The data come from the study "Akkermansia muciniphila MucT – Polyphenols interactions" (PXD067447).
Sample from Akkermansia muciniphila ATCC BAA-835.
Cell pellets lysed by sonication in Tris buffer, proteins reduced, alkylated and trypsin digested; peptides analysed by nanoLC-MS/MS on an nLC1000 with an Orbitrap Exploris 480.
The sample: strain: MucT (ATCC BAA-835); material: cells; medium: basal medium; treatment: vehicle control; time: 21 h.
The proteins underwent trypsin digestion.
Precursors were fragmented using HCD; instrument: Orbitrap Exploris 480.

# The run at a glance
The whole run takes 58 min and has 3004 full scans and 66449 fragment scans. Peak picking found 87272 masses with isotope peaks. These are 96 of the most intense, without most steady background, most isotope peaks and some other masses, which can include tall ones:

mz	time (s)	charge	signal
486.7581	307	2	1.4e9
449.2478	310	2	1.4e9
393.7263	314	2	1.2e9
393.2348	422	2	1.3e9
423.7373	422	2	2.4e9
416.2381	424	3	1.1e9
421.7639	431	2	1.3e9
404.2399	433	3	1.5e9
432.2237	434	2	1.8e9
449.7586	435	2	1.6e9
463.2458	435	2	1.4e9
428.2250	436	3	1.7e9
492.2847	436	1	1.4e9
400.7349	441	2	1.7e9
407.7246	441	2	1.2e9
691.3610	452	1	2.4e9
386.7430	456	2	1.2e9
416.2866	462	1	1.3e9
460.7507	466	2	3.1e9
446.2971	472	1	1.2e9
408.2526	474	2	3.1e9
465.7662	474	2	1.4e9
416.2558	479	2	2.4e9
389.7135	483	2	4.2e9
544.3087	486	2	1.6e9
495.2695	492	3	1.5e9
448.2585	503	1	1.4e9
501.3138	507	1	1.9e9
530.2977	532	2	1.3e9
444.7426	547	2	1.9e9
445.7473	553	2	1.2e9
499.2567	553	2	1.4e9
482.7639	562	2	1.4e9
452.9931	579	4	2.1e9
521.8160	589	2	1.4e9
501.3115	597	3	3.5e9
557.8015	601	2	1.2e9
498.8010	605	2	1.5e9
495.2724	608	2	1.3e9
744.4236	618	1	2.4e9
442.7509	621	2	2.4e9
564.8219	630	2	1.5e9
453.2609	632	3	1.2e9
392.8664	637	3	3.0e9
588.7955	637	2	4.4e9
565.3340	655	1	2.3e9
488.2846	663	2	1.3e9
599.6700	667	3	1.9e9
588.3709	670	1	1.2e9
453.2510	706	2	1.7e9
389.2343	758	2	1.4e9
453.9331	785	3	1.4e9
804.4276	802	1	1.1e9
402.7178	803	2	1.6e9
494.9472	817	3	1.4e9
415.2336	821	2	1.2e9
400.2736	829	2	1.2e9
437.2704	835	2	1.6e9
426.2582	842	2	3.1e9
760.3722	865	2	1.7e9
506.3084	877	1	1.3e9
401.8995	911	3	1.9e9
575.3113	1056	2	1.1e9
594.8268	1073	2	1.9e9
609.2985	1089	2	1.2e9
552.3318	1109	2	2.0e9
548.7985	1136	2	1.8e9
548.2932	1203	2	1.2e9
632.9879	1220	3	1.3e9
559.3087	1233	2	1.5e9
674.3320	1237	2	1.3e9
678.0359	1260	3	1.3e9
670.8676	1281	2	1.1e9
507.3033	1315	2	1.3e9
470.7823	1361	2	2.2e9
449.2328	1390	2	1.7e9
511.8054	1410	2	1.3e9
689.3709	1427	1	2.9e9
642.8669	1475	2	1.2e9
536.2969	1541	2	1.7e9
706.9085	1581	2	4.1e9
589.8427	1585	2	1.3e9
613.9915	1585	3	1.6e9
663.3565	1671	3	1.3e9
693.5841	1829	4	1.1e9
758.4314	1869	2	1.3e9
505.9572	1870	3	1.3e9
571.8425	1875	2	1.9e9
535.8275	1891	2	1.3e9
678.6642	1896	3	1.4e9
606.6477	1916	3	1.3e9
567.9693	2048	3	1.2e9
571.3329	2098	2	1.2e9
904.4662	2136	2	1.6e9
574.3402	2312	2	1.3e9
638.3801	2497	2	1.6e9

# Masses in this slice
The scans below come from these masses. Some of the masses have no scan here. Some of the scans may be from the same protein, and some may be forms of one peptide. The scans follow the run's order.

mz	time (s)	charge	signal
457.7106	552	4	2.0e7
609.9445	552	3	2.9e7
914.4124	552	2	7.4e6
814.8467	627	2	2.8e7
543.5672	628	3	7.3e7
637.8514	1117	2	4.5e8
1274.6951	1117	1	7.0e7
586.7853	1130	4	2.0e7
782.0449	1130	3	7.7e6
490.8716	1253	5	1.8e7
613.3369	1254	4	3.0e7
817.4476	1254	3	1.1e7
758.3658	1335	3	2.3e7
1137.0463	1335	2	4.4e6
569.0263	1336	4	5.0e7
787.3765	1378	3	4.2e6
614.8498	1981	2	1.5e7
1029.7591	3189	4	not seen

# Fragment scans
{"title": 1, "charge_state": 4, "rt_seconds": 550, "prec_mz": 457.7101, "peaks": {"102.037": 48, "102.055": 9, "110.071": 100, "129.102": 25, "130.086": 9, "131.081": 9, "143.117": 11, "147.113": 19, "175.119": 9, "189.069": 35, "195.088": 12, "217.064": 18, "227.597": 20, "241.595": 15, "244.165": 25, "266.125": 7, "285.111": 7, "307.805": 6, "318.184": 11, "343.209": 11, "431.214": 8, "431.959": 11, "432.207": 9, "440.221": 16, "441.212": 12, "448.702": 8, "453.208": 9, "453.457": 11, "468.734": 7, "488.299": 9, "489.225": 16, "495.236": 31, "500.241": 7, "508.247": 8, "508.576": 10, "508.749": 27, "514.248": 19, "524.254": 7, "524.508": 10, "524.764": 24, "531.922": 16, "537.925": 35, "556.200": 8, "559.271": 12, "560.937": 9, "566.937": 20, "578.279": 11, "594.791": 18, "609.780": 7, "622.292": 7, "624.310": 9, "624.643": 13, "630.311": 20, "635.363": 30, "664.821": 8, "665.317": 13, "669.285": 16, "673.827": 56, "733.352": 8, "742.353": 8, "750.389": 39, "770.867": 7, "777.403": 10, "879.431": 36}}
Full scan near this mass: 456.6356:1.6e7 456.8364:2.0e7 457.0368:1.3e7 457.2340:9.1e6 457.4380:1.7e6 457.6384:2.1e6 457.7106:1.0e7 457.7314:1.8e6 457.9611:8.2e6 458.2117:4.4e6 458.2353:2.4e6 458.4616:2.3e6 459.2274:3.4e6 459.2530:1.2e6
Peptide candidates:
  (+26)-CSAGHSAATHEDFNRAK: 0.80
From: N-acetylglucosamine-6-phosphate deacetylase (Amuc_0948, B2UQP5), if the peptide is right
Explained peaks: 102.037 (a1+) | 102.055 (imm. E) | 110.071 (imm. H) | 129.102 (y1-H2O+) | 130.086 (y1-NH3+) | 147.113 (y1+) | 189.069 (a2+) | 195.088 (int(GH)) | 217.064 (b2+) | 241.595 (b5++) | 266.125 (int(AGH)) | 285.111 (b6++) | 318.184 (y5++) | 431.214 (y7-H2O++) | 440.221 (y7++) | 453.208 (precursor-H2O++++) | 453.457 (precursor-NH3++++) | 488.299 (y4+) | 495.236 (y13+++) | 500.241 (y8-NH3++) | 508.749 (y8++) | 514.248 (y14+++) | 537.925 (y15+++) | 559.271 (y9++) | 566.937 (y16+++) | 594.791 (y10++) | 630.311 (y11++) | 635.363 (y5+) | 664.821 (y12-H2O++) | 665.317 (y12-NH3++) | 673.827 (y12++) | 742.353 (y13++) | 750.389 (y6+) | 770.867 (y14++) | 879.431 (y7+)

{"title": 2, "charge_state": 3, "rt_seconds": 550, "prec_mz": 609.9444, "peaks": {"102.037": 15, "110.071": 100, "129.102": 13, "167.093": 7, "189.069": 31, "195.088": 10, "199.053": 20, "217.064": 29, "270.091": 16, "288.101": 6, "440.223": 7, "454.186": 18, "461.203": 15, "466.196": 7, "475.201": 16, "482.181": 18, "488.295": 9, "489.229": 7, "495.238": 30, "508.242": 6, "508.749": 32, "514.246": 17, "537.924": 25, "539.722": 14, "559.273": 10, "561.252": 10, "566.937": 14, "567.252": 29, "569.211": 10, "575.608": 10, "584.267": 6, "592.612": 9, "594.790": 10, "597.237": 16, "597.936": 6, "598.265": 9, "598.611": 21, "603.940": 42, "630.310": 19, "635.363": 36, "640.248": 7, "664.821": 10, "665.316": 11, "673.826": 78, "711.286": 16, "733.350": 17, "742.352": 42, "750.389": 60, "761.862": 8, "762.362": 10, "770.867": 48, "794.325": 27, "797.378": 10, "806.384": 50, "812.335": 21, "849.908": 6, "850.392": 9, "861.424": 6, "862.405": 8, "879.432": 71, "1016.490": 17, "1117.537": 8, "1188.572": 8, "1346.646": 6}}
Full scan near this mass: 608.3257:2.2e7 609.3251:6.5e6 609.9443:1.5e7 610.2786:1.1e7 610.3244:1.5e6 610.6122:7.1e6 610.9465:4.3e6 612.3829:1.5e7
Peptide candidates:
  (+26)-CSAGHSAATHEDFNRAK: 0.85
From: N-acetylglucosamine-6-phosphate deacetylase (Amuc_0948, B2UQP5)
Explained peaks: 102.037 (a1+) | 110.071 (imm. H) | 129.102 (y1-H2O+) | 167.093 (int(GH-CO)) | 189.069 (a2+) | 195.088 (int(GH)) | 199.053 (b2-H2O+) | 217.064 (b2+) | 270.091 (b3-H2O+) | 288.101 (b3+) | 440.223 (y7++) | 454.186 (a5+) | 466.196 (b10-H2O++) | 475.201 (b10++) | 482.181 (b5+) | 488.295 (y4+) | 508.749 (y8++) | 514.246 (y14+++) | 537.924 (y15+++) | 539.722 (b11++) | 559.273 (y9++) | 566.937 (y16+++) | 569.211 (b6+) | 594.790 (y10++) | 597.237 (b12++) | 603.940 (precursor-H2O+++) | 630.310 (y11++) | 635.363 (y5+) | 640.248 (b7+) | 664.821 (y12-H2O++) | 665.316 (y12-NH3++) | 673.826 (y12++) | 711.286 (b8+) | 742.352 (y13++) | 750.389 (y6+) | 761.862 (y14-H2O++) | 762.362 (y14-H2O++ isotope) | 770.867 (y14++) | 794.325 (b9-H2O+) | 797.378 (y15-H2O++) | 806.384 (y15++) | 812.335 (b9+) | 849.908 (y16++) | 861.424 (y7-H2O+) | 862.405 (y7-NH3+) | 879.432 (y7+) | 1016.490 (y8+) | 1117.537 (y9+) | 1188.572 (y10+) | 1346.646 (y12+)

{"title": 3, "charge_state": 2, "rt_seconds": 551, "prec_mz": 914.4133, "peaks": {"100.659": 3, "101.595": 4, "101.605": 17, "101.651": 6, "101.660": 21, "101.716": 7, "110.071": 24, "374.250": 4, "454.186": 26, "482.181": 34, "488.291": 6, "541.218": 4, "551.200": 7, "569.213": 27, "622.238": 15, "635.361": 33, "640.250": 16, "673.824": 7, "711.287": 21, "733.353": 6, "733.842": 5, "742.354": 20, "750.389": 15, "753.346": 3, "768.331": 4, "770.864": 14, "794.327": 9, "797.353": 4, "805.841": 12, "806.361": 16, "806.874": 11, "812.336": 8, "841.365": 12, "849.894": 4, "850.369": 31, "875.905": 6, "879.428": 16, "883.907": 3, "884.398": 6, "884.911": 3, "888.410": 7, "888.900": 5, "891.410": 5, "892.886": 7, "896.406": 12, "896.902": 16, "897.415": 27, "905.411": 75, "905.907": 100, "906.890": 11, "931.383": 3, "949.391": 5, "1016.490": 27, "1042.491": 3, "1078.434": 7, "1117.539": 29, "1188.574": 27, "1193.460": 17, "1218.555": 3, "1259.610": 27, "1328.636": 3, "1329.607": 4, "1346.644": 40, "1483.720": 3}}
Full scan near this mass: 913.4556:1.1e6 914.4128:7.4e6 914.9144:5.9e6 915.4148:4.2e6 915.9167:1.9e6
Same neutral mass as scan 2, in a different charge state and at about the same time. The peaks in common include scan 2's y8+, y9+, y10+, y12+, y12++, y13++, y14++ and y16++.
Peptide candidates:
  (+26)-CSAGHSAATHEDFNRAK: 0.90
From: N-acetylglucosamine-6-phosphate deacetylase (Amuc_0948, B2UQP5)
Explained peaks: 110.071 (imm. H) | 374.250 (y3+) | 454.186 (a5+) | 482.181 (b5+) | 488.291 (y4+) | 541.218 (a6+) | 551.200 (b6-H2O+) | 569.213 (b6+) | 622.238 (b7-H2O+) | 635.361 (y5+) | 640.250 (b7+) | 673.824 (y12++) | 711.287 (b8+) | 733.842 (y13-NH3++) | 742.354 (y13++) | 750.389 (y6+) | 770.864 (y14++) | 794.327 (b9-H2O+) | 805.841 (b15++) | 812.336 (b9+) | 841.365 (b16++) | 849.894 (y16++) | 879.428 (y7+) | 905.411 (precursor-H2O++) | 905.907 (precursor-NH3++) | 931.383 (b10-H2O+) | 949.391 (b10+) | 1016.490 (y8+) | 1078.434 (b11+) | 1117.539 (y9+) | 1188.574 (y10+) | 1193.460 (b12+) | 1259.610 (y11+) | 1328.636 (y12-H2O+) | 1329.607 (y12-NH3+) | 1346.644 (y12+)

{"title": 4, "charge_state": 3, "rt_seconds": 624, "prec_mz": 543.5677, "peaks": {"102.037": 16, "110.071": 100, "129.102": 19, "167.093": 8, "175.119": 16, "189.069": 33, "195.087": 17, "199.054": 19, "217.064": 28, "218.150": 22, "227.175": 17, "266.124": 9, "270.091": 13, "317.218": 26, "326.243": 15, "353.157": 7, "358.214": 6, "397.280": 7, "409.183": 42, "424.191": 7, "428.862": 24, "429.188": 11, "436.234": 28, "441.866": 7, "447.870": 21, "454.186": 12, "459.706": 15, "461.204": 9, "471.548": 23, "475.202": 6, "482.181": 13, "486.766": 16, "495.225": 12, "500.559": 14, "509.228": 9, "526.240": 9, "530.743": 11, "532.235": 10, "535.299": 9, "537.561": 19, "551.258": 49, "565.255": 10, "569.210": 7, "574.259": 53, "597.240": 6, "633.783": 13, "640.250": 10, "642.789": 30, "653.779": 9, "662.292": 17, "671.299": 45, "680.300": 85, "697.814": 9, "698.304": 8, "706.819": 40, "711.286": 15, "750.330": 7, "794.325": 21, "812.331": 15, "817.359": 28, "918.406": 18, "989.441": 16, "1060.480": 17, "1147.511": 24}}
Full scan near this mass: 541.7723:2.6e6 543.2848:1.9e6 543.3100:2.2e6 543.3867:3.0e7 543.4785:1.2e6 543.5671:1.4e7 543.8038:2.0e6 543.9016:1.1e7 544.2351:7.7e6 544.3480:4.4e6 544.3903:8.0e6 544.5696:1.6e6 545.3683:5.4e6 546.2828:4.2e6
Relative to scan 2, this peptide measures about 199.13 Da lighter. The peaks in common include that scan's b2+, b5+, b6+, b7+, b8+, b9+, b10++ and b12++. Moved by the same mass, divided by the ion's charge: scan 2's y5+ to 436.234 (y3+ here), y6+ to 551.258 (y4+ here), y7+ to 680.300 (y5+ here), y8+ to 817.359 (y6+ here), y8++ to 409.183 (y6++ here).
Peptide candidates:
  (+26)-CSAGHSAATHEDFNR: 0.85
From: N-acetylglucosamine-6-phosphate deacetylase (Amuc_0948, B2UQP5)
Explained peaks: 102.037 (a1+) | 110.071 (imm. H) | 167.093 (int(GH-CO)) | 175.119 (y1+) | 189.069 (a2+) | 195.087 (int(GH)) | 199.054 (b2-H2O+) | 217.064 (b2+) | 266.124 (int(AGH)) | 270.091 (b3-H2O+) | 353.157 (int(SAGH)) | 409.183 (y6++) | 436.234 (y3+) | 447.870 (y12+++) | 454.186 (a5+) | 459.706 (y7++) | 471.548 (y13+++) | 475.202 (b10++) | 482.181 (b5+) | 495.225 (y8++) | 500.559 (y14+++) | 530.743 (y9++) | 537.561 (precursor-H2O+++) | 551.258 (y4+) | 565.255 (y10-H2O++) | 569.210 (b6+) | 574.259 (y10++) | 597.240 (b12++) | 633.783 (y11-H2O++) | 640.250 (b7+) | 642.789 (y11++) | 662.292 (y5-H2O+) | 671.299 (y12++) | 680.300 (y5+) | 697.814 (y13-H2O++) | 698.304 (y13-NH3++) | 706.819 (y13++) | 711.286 (b8+) | 750.330 (y14++) | 794.325 (b9-H2O+) | 812.331 (b9+) | 817.359 (y6+) | 918.406 (y7+) | 989.441 (y8+) | 1060.480 (y9+) | 1147.511 (y10+)

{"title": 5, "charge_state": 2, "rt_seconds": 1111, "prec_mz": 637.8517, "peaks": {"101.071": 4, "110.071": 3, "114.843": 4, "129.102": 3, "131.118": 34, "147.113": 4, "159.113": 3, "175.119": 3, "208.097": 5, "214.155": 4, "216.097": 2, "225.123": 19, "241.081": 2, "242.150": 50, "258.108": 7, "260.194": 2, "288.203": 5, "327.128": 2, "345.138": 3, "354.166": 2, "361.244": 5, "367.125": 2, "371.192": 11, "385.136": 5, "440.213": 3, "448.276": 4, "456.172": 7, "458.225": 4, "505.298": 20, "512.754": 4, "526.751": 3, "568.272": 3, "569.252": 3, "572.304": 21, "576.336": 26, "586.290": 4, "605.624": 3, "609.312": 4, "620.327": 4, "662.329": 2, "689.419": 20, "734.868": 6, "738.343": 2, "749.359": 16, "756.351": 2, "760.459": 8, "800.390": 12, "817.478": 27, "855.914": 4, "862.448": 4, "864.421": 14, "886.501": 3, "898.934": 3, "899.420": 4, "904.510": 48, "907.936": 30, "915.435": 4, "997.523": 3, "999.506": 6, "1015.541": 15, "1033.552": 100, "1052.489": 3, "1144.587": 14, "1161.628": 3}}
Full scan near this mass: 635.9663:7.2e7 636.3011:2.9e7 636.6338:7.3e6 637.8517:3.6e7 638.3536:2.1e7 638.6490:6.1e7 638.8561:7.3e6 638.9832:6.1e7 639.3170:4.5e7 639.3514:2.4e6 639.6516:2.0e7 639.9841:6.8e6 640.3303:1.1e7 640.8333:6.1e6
Peptide candidates:
  LQESGALAGSTLK: 0.99
From: N-acetylglucosamine-6-phosphate deacetylase (Amuc_0948, B2UQP5)
Explained peaks: 101.071 (imm. Q) | 129.102 (y1-H2O+) | 147.113 (y1+) | 214.155 (a2+) | 216.097 (int(SGA)) | 225.123 (b2-NH3+) | 242.150 (b2+) | 258.108 (int(QE)) | 260.194 (y2+) | 327.128 (int(QES-H2O)) | 345.138 (int(QES)) | 354.166 (b3-NH3+) | 361.244 (y3+) | 371.192 (b3+) | 440.213 (b4-H2O+) | 448.276 (y4+) | 458.225 (b4+) | 505.298 (y5+) | 568.272 (b6-H2O+) | 569.252 (b6-NH3+) | 572.304 (y12-H2O++) | 576.336 (y6+) | 689.419 (y7+) | 760.459 (y8+) | 817.478 (y9+) | 886.501 (y10-H2O+) | 904.510 (y10+) | 1015.541 (y11-H2O+) | 1033.552 (y11+) | 1144.587 (y12-NH3+)
Another precursor seems to contribute: VSQMTRPDHISNMEIR, charge 3, m/z 638.65; its peaks: 175.119 (y1+) | 288.203 (y2+) | 662.329 (y5+) | 749.359 (y6+) | 862.448 (y7+) | 915.435 (b8+) | 999.506 (y8+) | 1052.489 (b9+)

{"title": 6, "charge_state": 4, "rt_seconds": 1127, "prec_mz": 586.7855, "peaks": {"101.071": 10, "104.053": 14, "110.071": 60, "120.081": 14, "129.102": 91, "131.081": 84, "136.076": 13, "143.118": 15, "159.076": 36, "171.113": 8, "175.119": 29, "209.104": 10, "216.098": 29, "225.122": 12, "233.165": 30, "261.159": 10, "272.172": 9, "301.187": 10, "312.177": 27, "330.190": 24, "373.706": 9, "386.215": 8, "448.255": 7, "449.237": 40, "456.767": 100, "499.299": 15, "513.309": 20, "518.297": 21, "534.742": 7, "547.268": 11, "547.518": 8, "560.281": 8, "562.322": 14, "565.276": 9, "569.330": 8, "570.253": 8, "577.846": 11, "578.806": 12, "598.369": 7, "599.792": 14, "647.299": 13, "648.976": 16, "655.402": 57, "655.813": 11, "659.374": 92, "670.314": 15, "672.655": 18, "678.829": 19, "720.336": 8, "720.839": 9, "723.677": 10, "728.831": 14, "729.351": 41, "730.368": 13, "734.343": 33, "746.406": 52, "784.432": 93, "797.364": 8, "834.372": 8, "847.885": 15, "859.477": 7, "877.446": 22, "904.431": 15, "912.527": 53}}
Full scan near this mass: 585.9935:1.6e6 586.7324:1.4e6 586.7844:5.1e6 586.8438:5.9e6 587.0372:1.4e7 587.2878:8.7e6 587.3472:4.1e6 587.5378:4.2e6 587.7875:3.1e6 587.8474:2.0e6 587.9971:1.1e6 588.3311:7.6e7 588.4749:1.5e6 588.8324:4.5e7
Peptide candidates:
  SAGLAHLTHYC(pam)NQMSPLHHR: 0.90
From: N-acetylglucosamine-6-phosphate deacetylase (Amuc_0948, B2UQP5)
Explained peaks: 101.071 (imm. Q) | 104.053 (imm. M) | 110.071 (imm. H) | 131.081 (a2+) | 136.076 (imm. Y) | 143.118 (int(GL-CO)) | 159.076 (b2+) | 171.113 (int(GL)) | 175.119 (y1+) | 209.104 (int(AH)) | 216.098 (b3+) | 225.122 (y3++) | 312.177 (y2+) | 330.190 (y5++) | 373.706 (y6++) | 449.237 (y3+) | 547.268 (y18++++) | 547.518 (y18++++ isotope) | 560.281 (y9++) | 562.322 (y4+) | 647.299 (y10++) | 648.976 (y15+++) | 659.374 (y5+) | 670.314 (b12++) | 672.655 (y16+++) | 728.831 (y11++) | 729.351 (y18+++) | 734.343 (b13++) | 746.406 (y6+) | 797.364 (y12++) | 834.372 (b15-H2O++) | 847.885 (y13++) | 877.446 (y7+) | 904.431 (y14++)

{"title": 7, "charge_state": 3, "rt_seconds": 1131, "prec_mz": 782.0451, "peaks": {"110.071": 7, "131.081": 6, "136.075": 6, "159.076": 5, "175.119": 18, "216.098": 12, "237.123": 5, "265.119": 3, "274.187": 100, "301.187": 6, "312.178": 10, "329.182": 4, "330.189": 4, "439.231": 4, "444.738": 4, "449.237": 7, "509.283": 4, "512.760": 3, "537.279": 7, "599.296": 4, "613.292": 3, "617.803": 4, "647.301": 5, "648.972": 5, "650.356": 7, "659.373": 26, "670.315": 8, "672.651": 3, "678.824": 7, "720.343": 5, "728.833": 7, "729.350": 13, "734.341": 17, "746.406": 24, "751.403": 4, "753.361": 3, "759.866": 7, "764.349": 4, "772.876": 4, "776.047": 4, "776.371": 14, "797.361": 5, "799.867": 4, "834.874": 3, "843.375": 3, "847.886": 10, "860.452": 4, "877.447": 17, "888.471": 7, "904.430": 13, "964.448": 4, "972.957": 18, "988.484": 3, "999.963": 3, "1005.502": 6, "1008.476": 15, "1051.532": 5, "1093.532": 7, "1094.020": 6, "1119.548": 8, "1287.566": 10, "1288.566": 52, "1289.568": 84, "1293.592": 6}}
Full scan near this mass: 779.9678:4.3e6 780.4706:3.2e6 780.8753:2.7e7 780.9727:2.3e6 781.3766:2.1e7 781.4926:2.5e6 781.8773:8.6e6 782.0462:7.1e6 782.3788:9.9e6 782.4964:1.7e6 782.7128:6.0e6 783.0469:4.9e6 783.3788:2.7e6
Same neutral mass as scan 6, at another charge and at about the same time. Recurring here: that scan's y6+, y7+, y10++, y11++, y12++, y13++, y14++ and y18+++.
Peptide candidates:
  SAGLAHLTHYC(pam)NQMSPLHHR: 0.90
From: N-acetylglucosamine-6-phosphate deacetylase (Amuc_0948, B2UQP5)
Explained peaks: 110.071 (imm. H) | 131.081 (a2+) | 136.075 (imm. Y) | 159.076 (b2+) | 175.119 (y1+) | 216.098 (b3+) | 301.187 (a4+) | 312.178 (y2+) | 329.182 (b4+) | 330.189 (y5++) | 439.231 (y7++) | 444.738 (b9++) | 449.237 (y3+) | 509.283 (a6+) | 537.279 (b6+) | 613.292 (b11++) | 647.301 (y10++) | 650.356 (b7+) | 659.373 (y5+) | 670.315 (b12++) | 728.833 (y11++) | 729.350 (y18+++) | 734.341 (b13++) | 746.406 (y6+) | 751.403 (b8+) | 776.047 (precursor-H2O+++) | 776.371 (precursor-NH3+++) | 797.361 (y12++) | 799.867 (b14++) | 834.874 (b15-NH3++) | 843.375 (b15++) | 847.886 (y13++) | 877.447 (y7+) | 888.471 (b9+) | 904.430 (y14++) | 964.448 (y15-NH3++) | 972.957 (y15++) | 988.484 (y8-NH3+) | 999.963 (y16-NH3++) | 1005.502 (y8+) | 1008.476 (y16++) | 1051.532 (b10+) | 1093.532 (y18++) | 1119.548 (y9+) | 1293.592 (y10+)

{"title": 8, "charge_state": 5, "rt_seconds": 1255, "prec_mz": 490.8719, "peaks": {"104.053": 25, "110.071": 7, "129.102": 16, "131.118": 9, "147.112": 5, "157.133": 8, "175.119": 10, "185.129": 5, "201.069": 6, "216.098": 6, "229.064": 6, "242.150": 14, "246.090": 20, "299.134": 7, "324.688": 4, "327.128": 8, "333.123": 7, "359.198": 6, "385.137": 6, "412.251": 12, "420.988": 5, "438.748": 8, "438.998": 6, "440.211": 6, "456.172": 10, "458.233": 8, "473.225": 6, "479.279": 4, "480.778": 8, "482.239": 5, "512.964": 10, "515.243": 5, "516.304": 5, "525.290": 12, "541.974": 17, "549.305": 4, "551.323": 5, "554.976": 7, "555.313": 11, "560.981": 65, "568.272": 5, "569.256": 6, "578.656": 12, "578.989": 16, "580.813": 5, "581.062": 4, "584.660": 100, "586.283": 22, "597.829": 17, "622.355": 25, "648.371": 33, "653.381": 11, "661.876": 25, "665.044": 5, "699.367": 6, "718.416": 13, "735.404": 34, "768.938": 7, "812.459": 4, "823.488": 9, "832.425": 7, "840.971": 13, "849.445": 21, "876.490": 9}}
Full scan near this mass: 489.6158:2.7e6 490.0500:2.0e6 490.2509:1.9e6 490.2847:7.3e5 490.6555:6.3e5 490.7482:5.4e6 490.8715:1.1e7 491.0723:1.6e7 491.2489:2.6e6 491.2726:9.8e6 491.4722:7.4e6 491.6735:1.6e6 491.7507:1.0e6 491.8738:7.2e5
Peptide candidates:
  LQESGALAGSTLKYAHGLKNVHR: 0.99
From: N-acetylglucosamine-6-phosphate deacetylase (Amuc_0948, B2UQP5)
Explained peaks: 110.071 (imm. H) | 157.133 (int(AL-CO)) | 175.119 (y1+) | 185.129 (int(AL)) | 216.098 (int(SGA)) | 242.150 (b2+) | 412.251 (y7++) | 440.211 (b4-H2O+) | 479.279 (y12+++) | 480.778 (y8++) | 512.964 (y13+++) | 515.243 (b5+) | 525.290 (y4+) | 541.974 (y14+++) | 560.981 (y15+++) | 568.272 (b6-H2O+) | 569.256 (b6-NH3+) | 584.660 (y16+++) | 586.283 (b6+) | 597.829 (y10++) | 622.355 (y17+++) | 653.381 (y5+) | 661.876 (y11++) | 665.044 (y19+++) | 699.367 (b7+) | 718.416 (y12++) | 768.938 (y13++) | 812.459 (y14++) | 823.488 (y7+) | 840.971 (y15++) | 876.490 (y16++)
Another precursor seems to contribute: MNSPASFVK, charge 2, m/z 490.75; its peaks: 147.112 (y1+) | 246.090 (b2+) | 333.123 (b3+) | 551.323 (y5+) | 648.371 (y6+) | 735.404 (y7+) | 849.445 (y8+)

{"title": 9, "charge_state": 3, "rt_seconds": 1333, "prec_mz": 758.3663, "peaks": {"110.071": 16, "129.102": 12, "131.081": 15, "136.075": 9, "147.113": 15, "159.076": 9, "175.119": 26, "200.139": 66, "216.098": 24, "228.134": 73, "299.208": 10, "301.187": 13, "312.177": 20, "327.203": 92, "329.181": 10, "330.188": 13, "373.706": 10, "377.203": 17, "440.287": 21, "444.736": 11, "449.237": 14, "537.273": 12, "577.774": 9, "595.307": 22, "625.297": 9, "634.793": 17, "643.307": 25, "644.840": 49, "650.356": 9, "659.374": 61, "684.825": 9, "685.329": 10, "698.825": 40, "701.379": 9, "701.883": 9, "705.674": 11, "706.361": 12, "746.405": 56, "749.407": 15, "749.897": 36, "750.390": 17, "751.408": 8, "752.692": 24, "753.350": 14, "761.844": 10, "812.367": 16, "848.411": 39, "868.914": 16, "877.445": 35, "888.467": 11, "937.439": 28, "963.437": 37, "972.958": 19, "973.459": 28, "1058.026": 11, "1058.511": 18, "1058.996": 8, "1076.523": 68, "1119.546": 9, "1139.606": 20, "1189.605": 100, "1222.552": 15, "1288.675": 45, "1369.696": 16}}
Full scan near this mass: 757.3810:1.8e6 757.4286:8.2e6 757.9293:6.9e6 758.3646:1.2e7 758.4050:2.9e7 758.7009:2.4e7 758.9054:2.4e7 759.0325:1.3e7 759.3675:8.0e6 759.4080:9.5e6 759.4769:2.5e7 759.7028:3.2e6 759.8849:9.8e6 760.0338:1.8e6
Compared with scan 6, the neutral mass is about 71.04 Da lighter. Recurring here: that scan's y1+, y2+, y3+, y5+, y5++, y6+, y6++ and y7+. Shifted by that mass, divided by the ion's charge: scan 6's b12++ to 634.793, b13++ to 698.825, y12++ to 761.844, y13++ to 812.367, y14++ to 868.914.
Peptide candidates:
  SAGLAHLTHYCNQMSPLHHR: 0.99
From: N-acetylglucosamine-6-phosphate deacetylase (Amuc_0948, B2UQP5)
Explained peaks: 110.071 (imm. H) | 131.081 (a2+) | 136.075 (imm. Y) | 159.076 (b2+) | 175.119 (y1+) | 216.098 (b3+) | 301.187 (a4+) | 312.177 (y2+) | 329.181 (b4+) | 330.188 (y5++) | 373.706 (y6++) | 444.736 (b9++) | 449.237 (y3+) | 537.273 (b6+) | 577.774 (b11++) | 634.793 (b12++) | 650.356 (b7+) | 659.374 (y5+) | 698.825 (b13++) | 705.674 (y18+++) | 746.405 (y6+) | 751.408 (b8+) | 752.692 (precursor-NH3+++) | 761.844 (y12++) | 812.367 (y13++) | 868.914 (y14++) | 877.445 (y7+) | 888.467 (b9+) | 937.439 (y15++) | 972.958 (y16++) | 973.459 (y16++ isotope) | 1119.546 (y9+) | 1222.552 (y10+)
Another precursor seems to contribute: NLVIIDAREDTEK, charge 2, m/z 758.40; its peaks: 147.113 (y1+) | 228.134 (b2+) | 327.203 (b3+) | 377.203 (y3+) | 440.287 (b4+) | 848.411 (y7+) | 963.437 (y8+) | 1076.523 (y9+) | 1139.606 (b10+) | 1189.605 (y10+) | 1288.675 (y11+) | 1369.696 (b12+)

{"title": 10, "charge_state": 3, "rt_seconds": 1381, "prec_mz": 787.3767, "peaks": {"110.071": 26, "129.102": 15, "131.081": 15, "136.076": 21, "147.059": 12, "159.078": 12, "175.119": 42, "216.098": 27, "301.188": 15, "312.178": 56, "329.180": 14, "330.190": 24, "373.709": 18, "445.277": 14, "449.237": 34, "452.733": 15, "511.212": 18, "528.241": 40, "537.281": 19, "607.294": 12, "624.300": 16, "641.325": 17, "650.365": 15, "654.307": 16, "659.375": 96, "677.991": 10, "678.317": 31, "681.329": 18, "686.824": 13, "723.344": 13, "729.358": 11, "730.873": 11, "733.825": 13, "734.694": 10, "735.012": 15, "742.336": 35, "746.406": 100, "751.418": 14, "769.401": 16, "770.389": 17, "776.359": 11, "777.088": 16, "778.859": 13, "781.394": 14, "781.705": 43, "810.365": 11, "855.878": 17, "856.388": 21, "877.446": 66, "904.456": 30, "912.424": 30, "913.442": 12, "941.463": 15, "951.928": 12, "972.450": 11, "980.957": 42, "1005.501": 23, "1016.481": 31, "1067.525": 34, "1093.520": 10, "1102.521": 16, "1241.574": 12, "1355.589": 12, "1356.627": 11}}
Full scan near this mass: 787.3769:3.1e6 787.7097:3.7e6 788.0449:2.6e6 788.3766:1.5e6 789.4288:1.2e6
Relative to scan 7, this peptide measures about 15.99 Da heavier. Shared peaks include scan 7's y1+, y2+, y3+, y5+, y5++, y6+, y7+ and y8+. Moved by the same mass, divided by the ion's charge: that scan's b9+ to 904.456, b9++ to 452.733, b10+ to 1067.525, b12++ to 678.317, b13++ to 742.336.
Peptide candidates:
  SAGLAHLTH(ox)YC(pam)NQMSPLHHR: 0.75
From: N-acetylglucosamine-6-phosphate deacetylase (Amuc_0948, B2UQP5), if the peptide is right
Explained peaks: 110.071 (imm. H) | 131.081 (a2+) | 136.076 (imm. Y) | 159.078 (b2+) | 175.119 (y1+) | 216.098 (b3+) | 301.188 (a4+) | 312.178 (y2+) | 329.180 (b4+) | 330.190 (y5++) | 373.709 (y6++) | 449.237 (y3+) | 452.733 (b9++) | 537.281 (b6+) | 650.365 (b7+) | 659.375 (y5+) | 678.317 (b12++) | 733.825 (b13-NH3++) | 742.336 (b13++) | 746.406 (y6+) | 751.418 (b8+) | 781.705 (precursor-NH3+++) | 855.878 (y13++) | 856.388 (y13++ isotope) | 877.446 (y7+) | 904.456 (b9+) | 912.424 (y14++) | 972.450 (y15-NH3++) | 980.957 (y15++) | 1005.501 (y8+) | 1016.481 (y16++) | 1067.525 (b10+) | 1093.520 (b19++) | 1102.521 (y9-NH3+) | 1241.574 (b11+) | 1355.589 (b12+)

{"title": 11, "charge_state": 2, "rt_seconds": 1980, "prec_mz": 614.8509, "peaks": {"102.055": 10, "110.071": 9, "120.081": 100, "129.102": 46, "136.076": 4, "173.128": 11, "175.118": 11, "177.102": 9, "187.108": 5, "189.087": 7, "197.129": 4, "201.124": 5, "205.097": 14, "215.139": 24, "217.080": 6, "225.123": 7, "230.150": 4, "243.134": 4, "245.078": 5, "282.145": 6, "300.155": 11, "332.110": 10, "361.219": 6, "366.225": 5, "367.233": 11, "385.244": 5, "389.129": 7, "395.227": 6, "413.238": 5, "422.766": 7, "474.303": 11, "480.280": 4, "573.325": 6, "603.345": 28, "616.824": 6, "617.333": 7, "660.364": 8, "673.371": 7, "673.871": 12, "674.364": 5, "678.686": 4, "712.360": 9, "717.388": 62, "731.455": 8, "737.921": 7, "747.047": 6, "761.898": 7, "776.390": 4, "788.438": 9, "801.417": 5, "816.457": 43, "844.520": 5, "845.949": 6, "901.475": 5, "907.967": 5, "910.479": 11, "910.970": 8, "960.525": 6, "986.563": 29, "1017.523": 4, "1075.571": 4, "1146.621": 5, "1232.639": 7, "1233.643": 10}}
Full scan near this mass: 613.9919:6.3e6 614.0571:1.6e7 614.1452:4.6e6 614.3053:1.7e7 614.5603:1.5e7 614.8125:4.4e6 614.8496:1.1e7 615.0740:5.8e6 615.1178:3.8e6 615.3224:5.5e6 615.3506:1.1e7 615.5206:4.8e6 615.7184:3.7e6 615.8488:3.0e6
Peptide candidates:
  EIGLVGSGLLDR: 0.99
From: N-acetylglucosamine-6-phosphate deacetylase (Amuc_0948, B2UQP5)
Explained peaks: 102.055 (a1+) | 175.118 (y1+) | 215.139 (a2+) | 225.123 (b2-H2O+) | 243.134 (b2+) | 282.145 (b3-H2O+) | 300.155 (b3+) | 385.244 (a4+) | 395.227 (b4-H2O+) | 413.238 (b4+) | 660.364 (y6+) | 717.388 (y7+) | 816.457 (y8+) | 986.563 (y10+)
Another precursor seems to contribute: FGSEDVEDTKLSADDLKELVSR, charge 4, m/z 614.06; its peaks: 205.097 (b2+) | 361.219 (y3+) | 474.303 (y4+) | 603.345 (y5+) | 844.520 (y7+) | 1232.639 (y11+)

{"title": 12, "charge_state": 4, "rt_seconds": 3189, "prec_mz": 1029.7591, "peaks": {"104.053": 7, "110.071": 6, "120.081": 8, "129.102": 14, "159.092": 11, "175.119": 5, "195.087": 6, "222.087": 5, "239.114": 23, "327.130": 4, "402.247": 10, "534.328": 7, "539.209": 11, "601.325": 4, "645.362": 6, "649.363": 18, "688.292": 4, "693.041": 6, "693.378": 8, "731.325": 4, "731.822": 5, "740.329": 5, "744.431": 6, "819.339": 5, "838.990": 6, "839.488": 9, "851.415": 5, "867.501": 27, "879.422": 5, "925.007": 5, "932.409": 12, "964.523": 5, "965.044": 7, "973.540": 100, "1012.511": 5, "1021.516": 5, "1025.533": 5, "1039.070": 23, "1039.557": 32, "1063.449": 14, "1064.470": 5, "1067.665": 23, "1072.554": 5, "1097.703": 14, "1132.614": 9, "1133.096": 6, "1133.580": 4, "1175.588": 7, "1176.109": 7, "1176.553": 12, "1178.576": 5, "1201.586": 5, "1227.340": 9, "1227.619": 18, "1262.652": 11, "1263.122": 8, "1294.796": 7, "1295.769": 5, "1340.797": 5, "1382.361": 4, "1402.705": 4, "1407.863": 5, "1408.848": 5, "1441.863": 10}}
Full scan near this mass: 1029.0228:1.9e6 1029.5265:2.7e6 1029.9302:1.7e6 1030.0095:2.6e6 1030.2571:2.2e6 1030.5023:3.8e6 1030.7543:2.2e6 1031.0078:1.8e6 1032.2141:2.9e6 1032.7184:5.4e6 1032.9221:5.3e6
Peptide candidates:
  NKDSDQMLMITDSLACSWMPDGPGDLGGLPIIVKDGVAR: 0.99
From: N-acetylglucosamine-6-phosphate deacetylase (Amuc_0948, B2UQP5)
Explained peaks: 104.053 (imm. M) | 159.092 (imm. W) | 175.119 (y1+) | 327.130 (int(DGPG)) | 402.247 (y4+) | 534.328 (y10++) | 539.209 (int(PDGPGD)) | 645.362 (y6+) | 649.363 (y20+++) | 688.292 (b6+) | 693.041 (y21+++) | 693.378 (y21+++ isotope) | 731.325 (b13-H2O++) | 731.822 (b13-NH3++) | 740.329 (b13++) | 744.431 (y7+) | 819.339 (b7+) | 838.990 (y17++) | 839.488 (y17++ isotope) | 867.501 (y18++) | 925.007 (y19++) | 932.409 (b8+) | 964.523 (y20-H2O++) | 965.044 (y20-NH3++) | 973.540 (y20++) | 1039.070 (y21++) | 1063.449 (b9+) | 1067.665 (y10+) | 1176.553 (b10+) | 1262.652 (y25++) | 1294.796 (y13+) | 1407.863 (y14+)

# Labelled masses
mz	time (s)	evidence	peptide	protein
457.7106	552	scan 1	(+26)-CSAGHSAATHEDFNRAK (uncertain)	N-acetylglucosamine-6-phosphate deacetylase (B2UQP5), if the peptide is right
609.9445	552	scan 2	(+26)-CSAGHSAATHEDFNRAK	N-acetylglucosamine-6-phosphate deacetylase (B2UQP5)
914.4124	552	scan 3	(+26)-CSAGHSAATHEDFNRAK	N-acetylglucosamine-6-phosphate deacetylase (B2UQP5)
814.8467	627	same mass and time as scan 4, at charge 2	(+26)-CSAGHSAATHEDFNR	N-acetylglucosamine-6-phosphate deacetylase (B2UQP5)
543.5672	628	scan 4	(+26)-CSAGHSAATHEDFNR	N-acetylglucosamine-6-phosphate deacetylase (B2UQP5)
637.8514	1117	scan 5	LQESGALAGSTLK	N-acetylglucosamine-6-phosphate deacetylase (B2UQP5)
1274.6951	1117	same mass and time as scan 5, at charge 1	LQESGALAGSTLK	N-acetylglucosamine-6-phosphate deacetylase (B2UQP5)
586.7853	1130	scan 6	SAGLAHLTHYC(pam)NQMSPLHHR	N-acetylglucosamine-6-phosphate deacetylase (B2UQP5)
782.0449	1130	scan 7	SAGLAHLTHYC(pam)NQMSPLHHR	N-acetylglucosamine-6-phosphate deacetylase (B2UQP5)
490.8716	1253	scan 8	LQESGALAGSTLKYAHGLKNVHR	N-acetylglucosamine-6-phosphate deacetylase (B2UQP5)
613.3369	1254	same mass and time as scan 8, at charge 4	LQESGALAGSTLKYAHGLKNVHR	N-acetylglucosamine-6-phosphate deacetylase (B2UQP5)
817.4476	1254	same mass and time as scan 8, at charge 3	LQESGALAGSTLKYAHGLKNVHR	N-acetylglucosamine-6-phosphate deacetylase (B2UQP5)
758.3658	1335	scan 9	SAGLAHLTHYCNQMSPLHHR	N-acetylglucosamine-6-phosphate deacetylase (B2UQP5)
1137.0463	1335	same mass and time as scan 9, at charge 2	SAGLAHLTHYCNQMSPLHHR	N-acetylglucosamine-6-phosphate deacetylase (B2UQP5)
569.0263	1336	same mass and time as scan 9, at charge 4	SAGLAHLTHYCNQMSPLHHR	N-acetylglucosamine-6-phosphate deacetylase (B2UQP5)
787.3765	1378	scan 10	SAGLAHLTH(ox)YC(pam)NQMSPLHHR (uncertain)	N-acetylglucosamine-6-phosphate deacetylase (B2UQP5), if the peptide is right
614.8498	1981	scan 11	EIGLVGSGLLDR	N-acetylglucosamine-6-phosphate deacetylase (B2UQP5)
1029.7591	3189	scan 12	NKDSDQMLMITDSLACSWMPDGPGDLGGLPIIVKDGVAR	N-acetylglucosamine-6-phosphate deacetylase (B2UQP5)

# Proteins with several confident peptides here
- Scans 2, 3, 4, 5, 6, 7, 8, 9, 11 and 12: 7 peptides of N-acetylglucosamine-6-phosphate deacetylase (Amuc_0948, B2UQP5). These scans cover residues 190-238 and 262-323 of its 382 residues. Scans 1 and 10 may belong here too.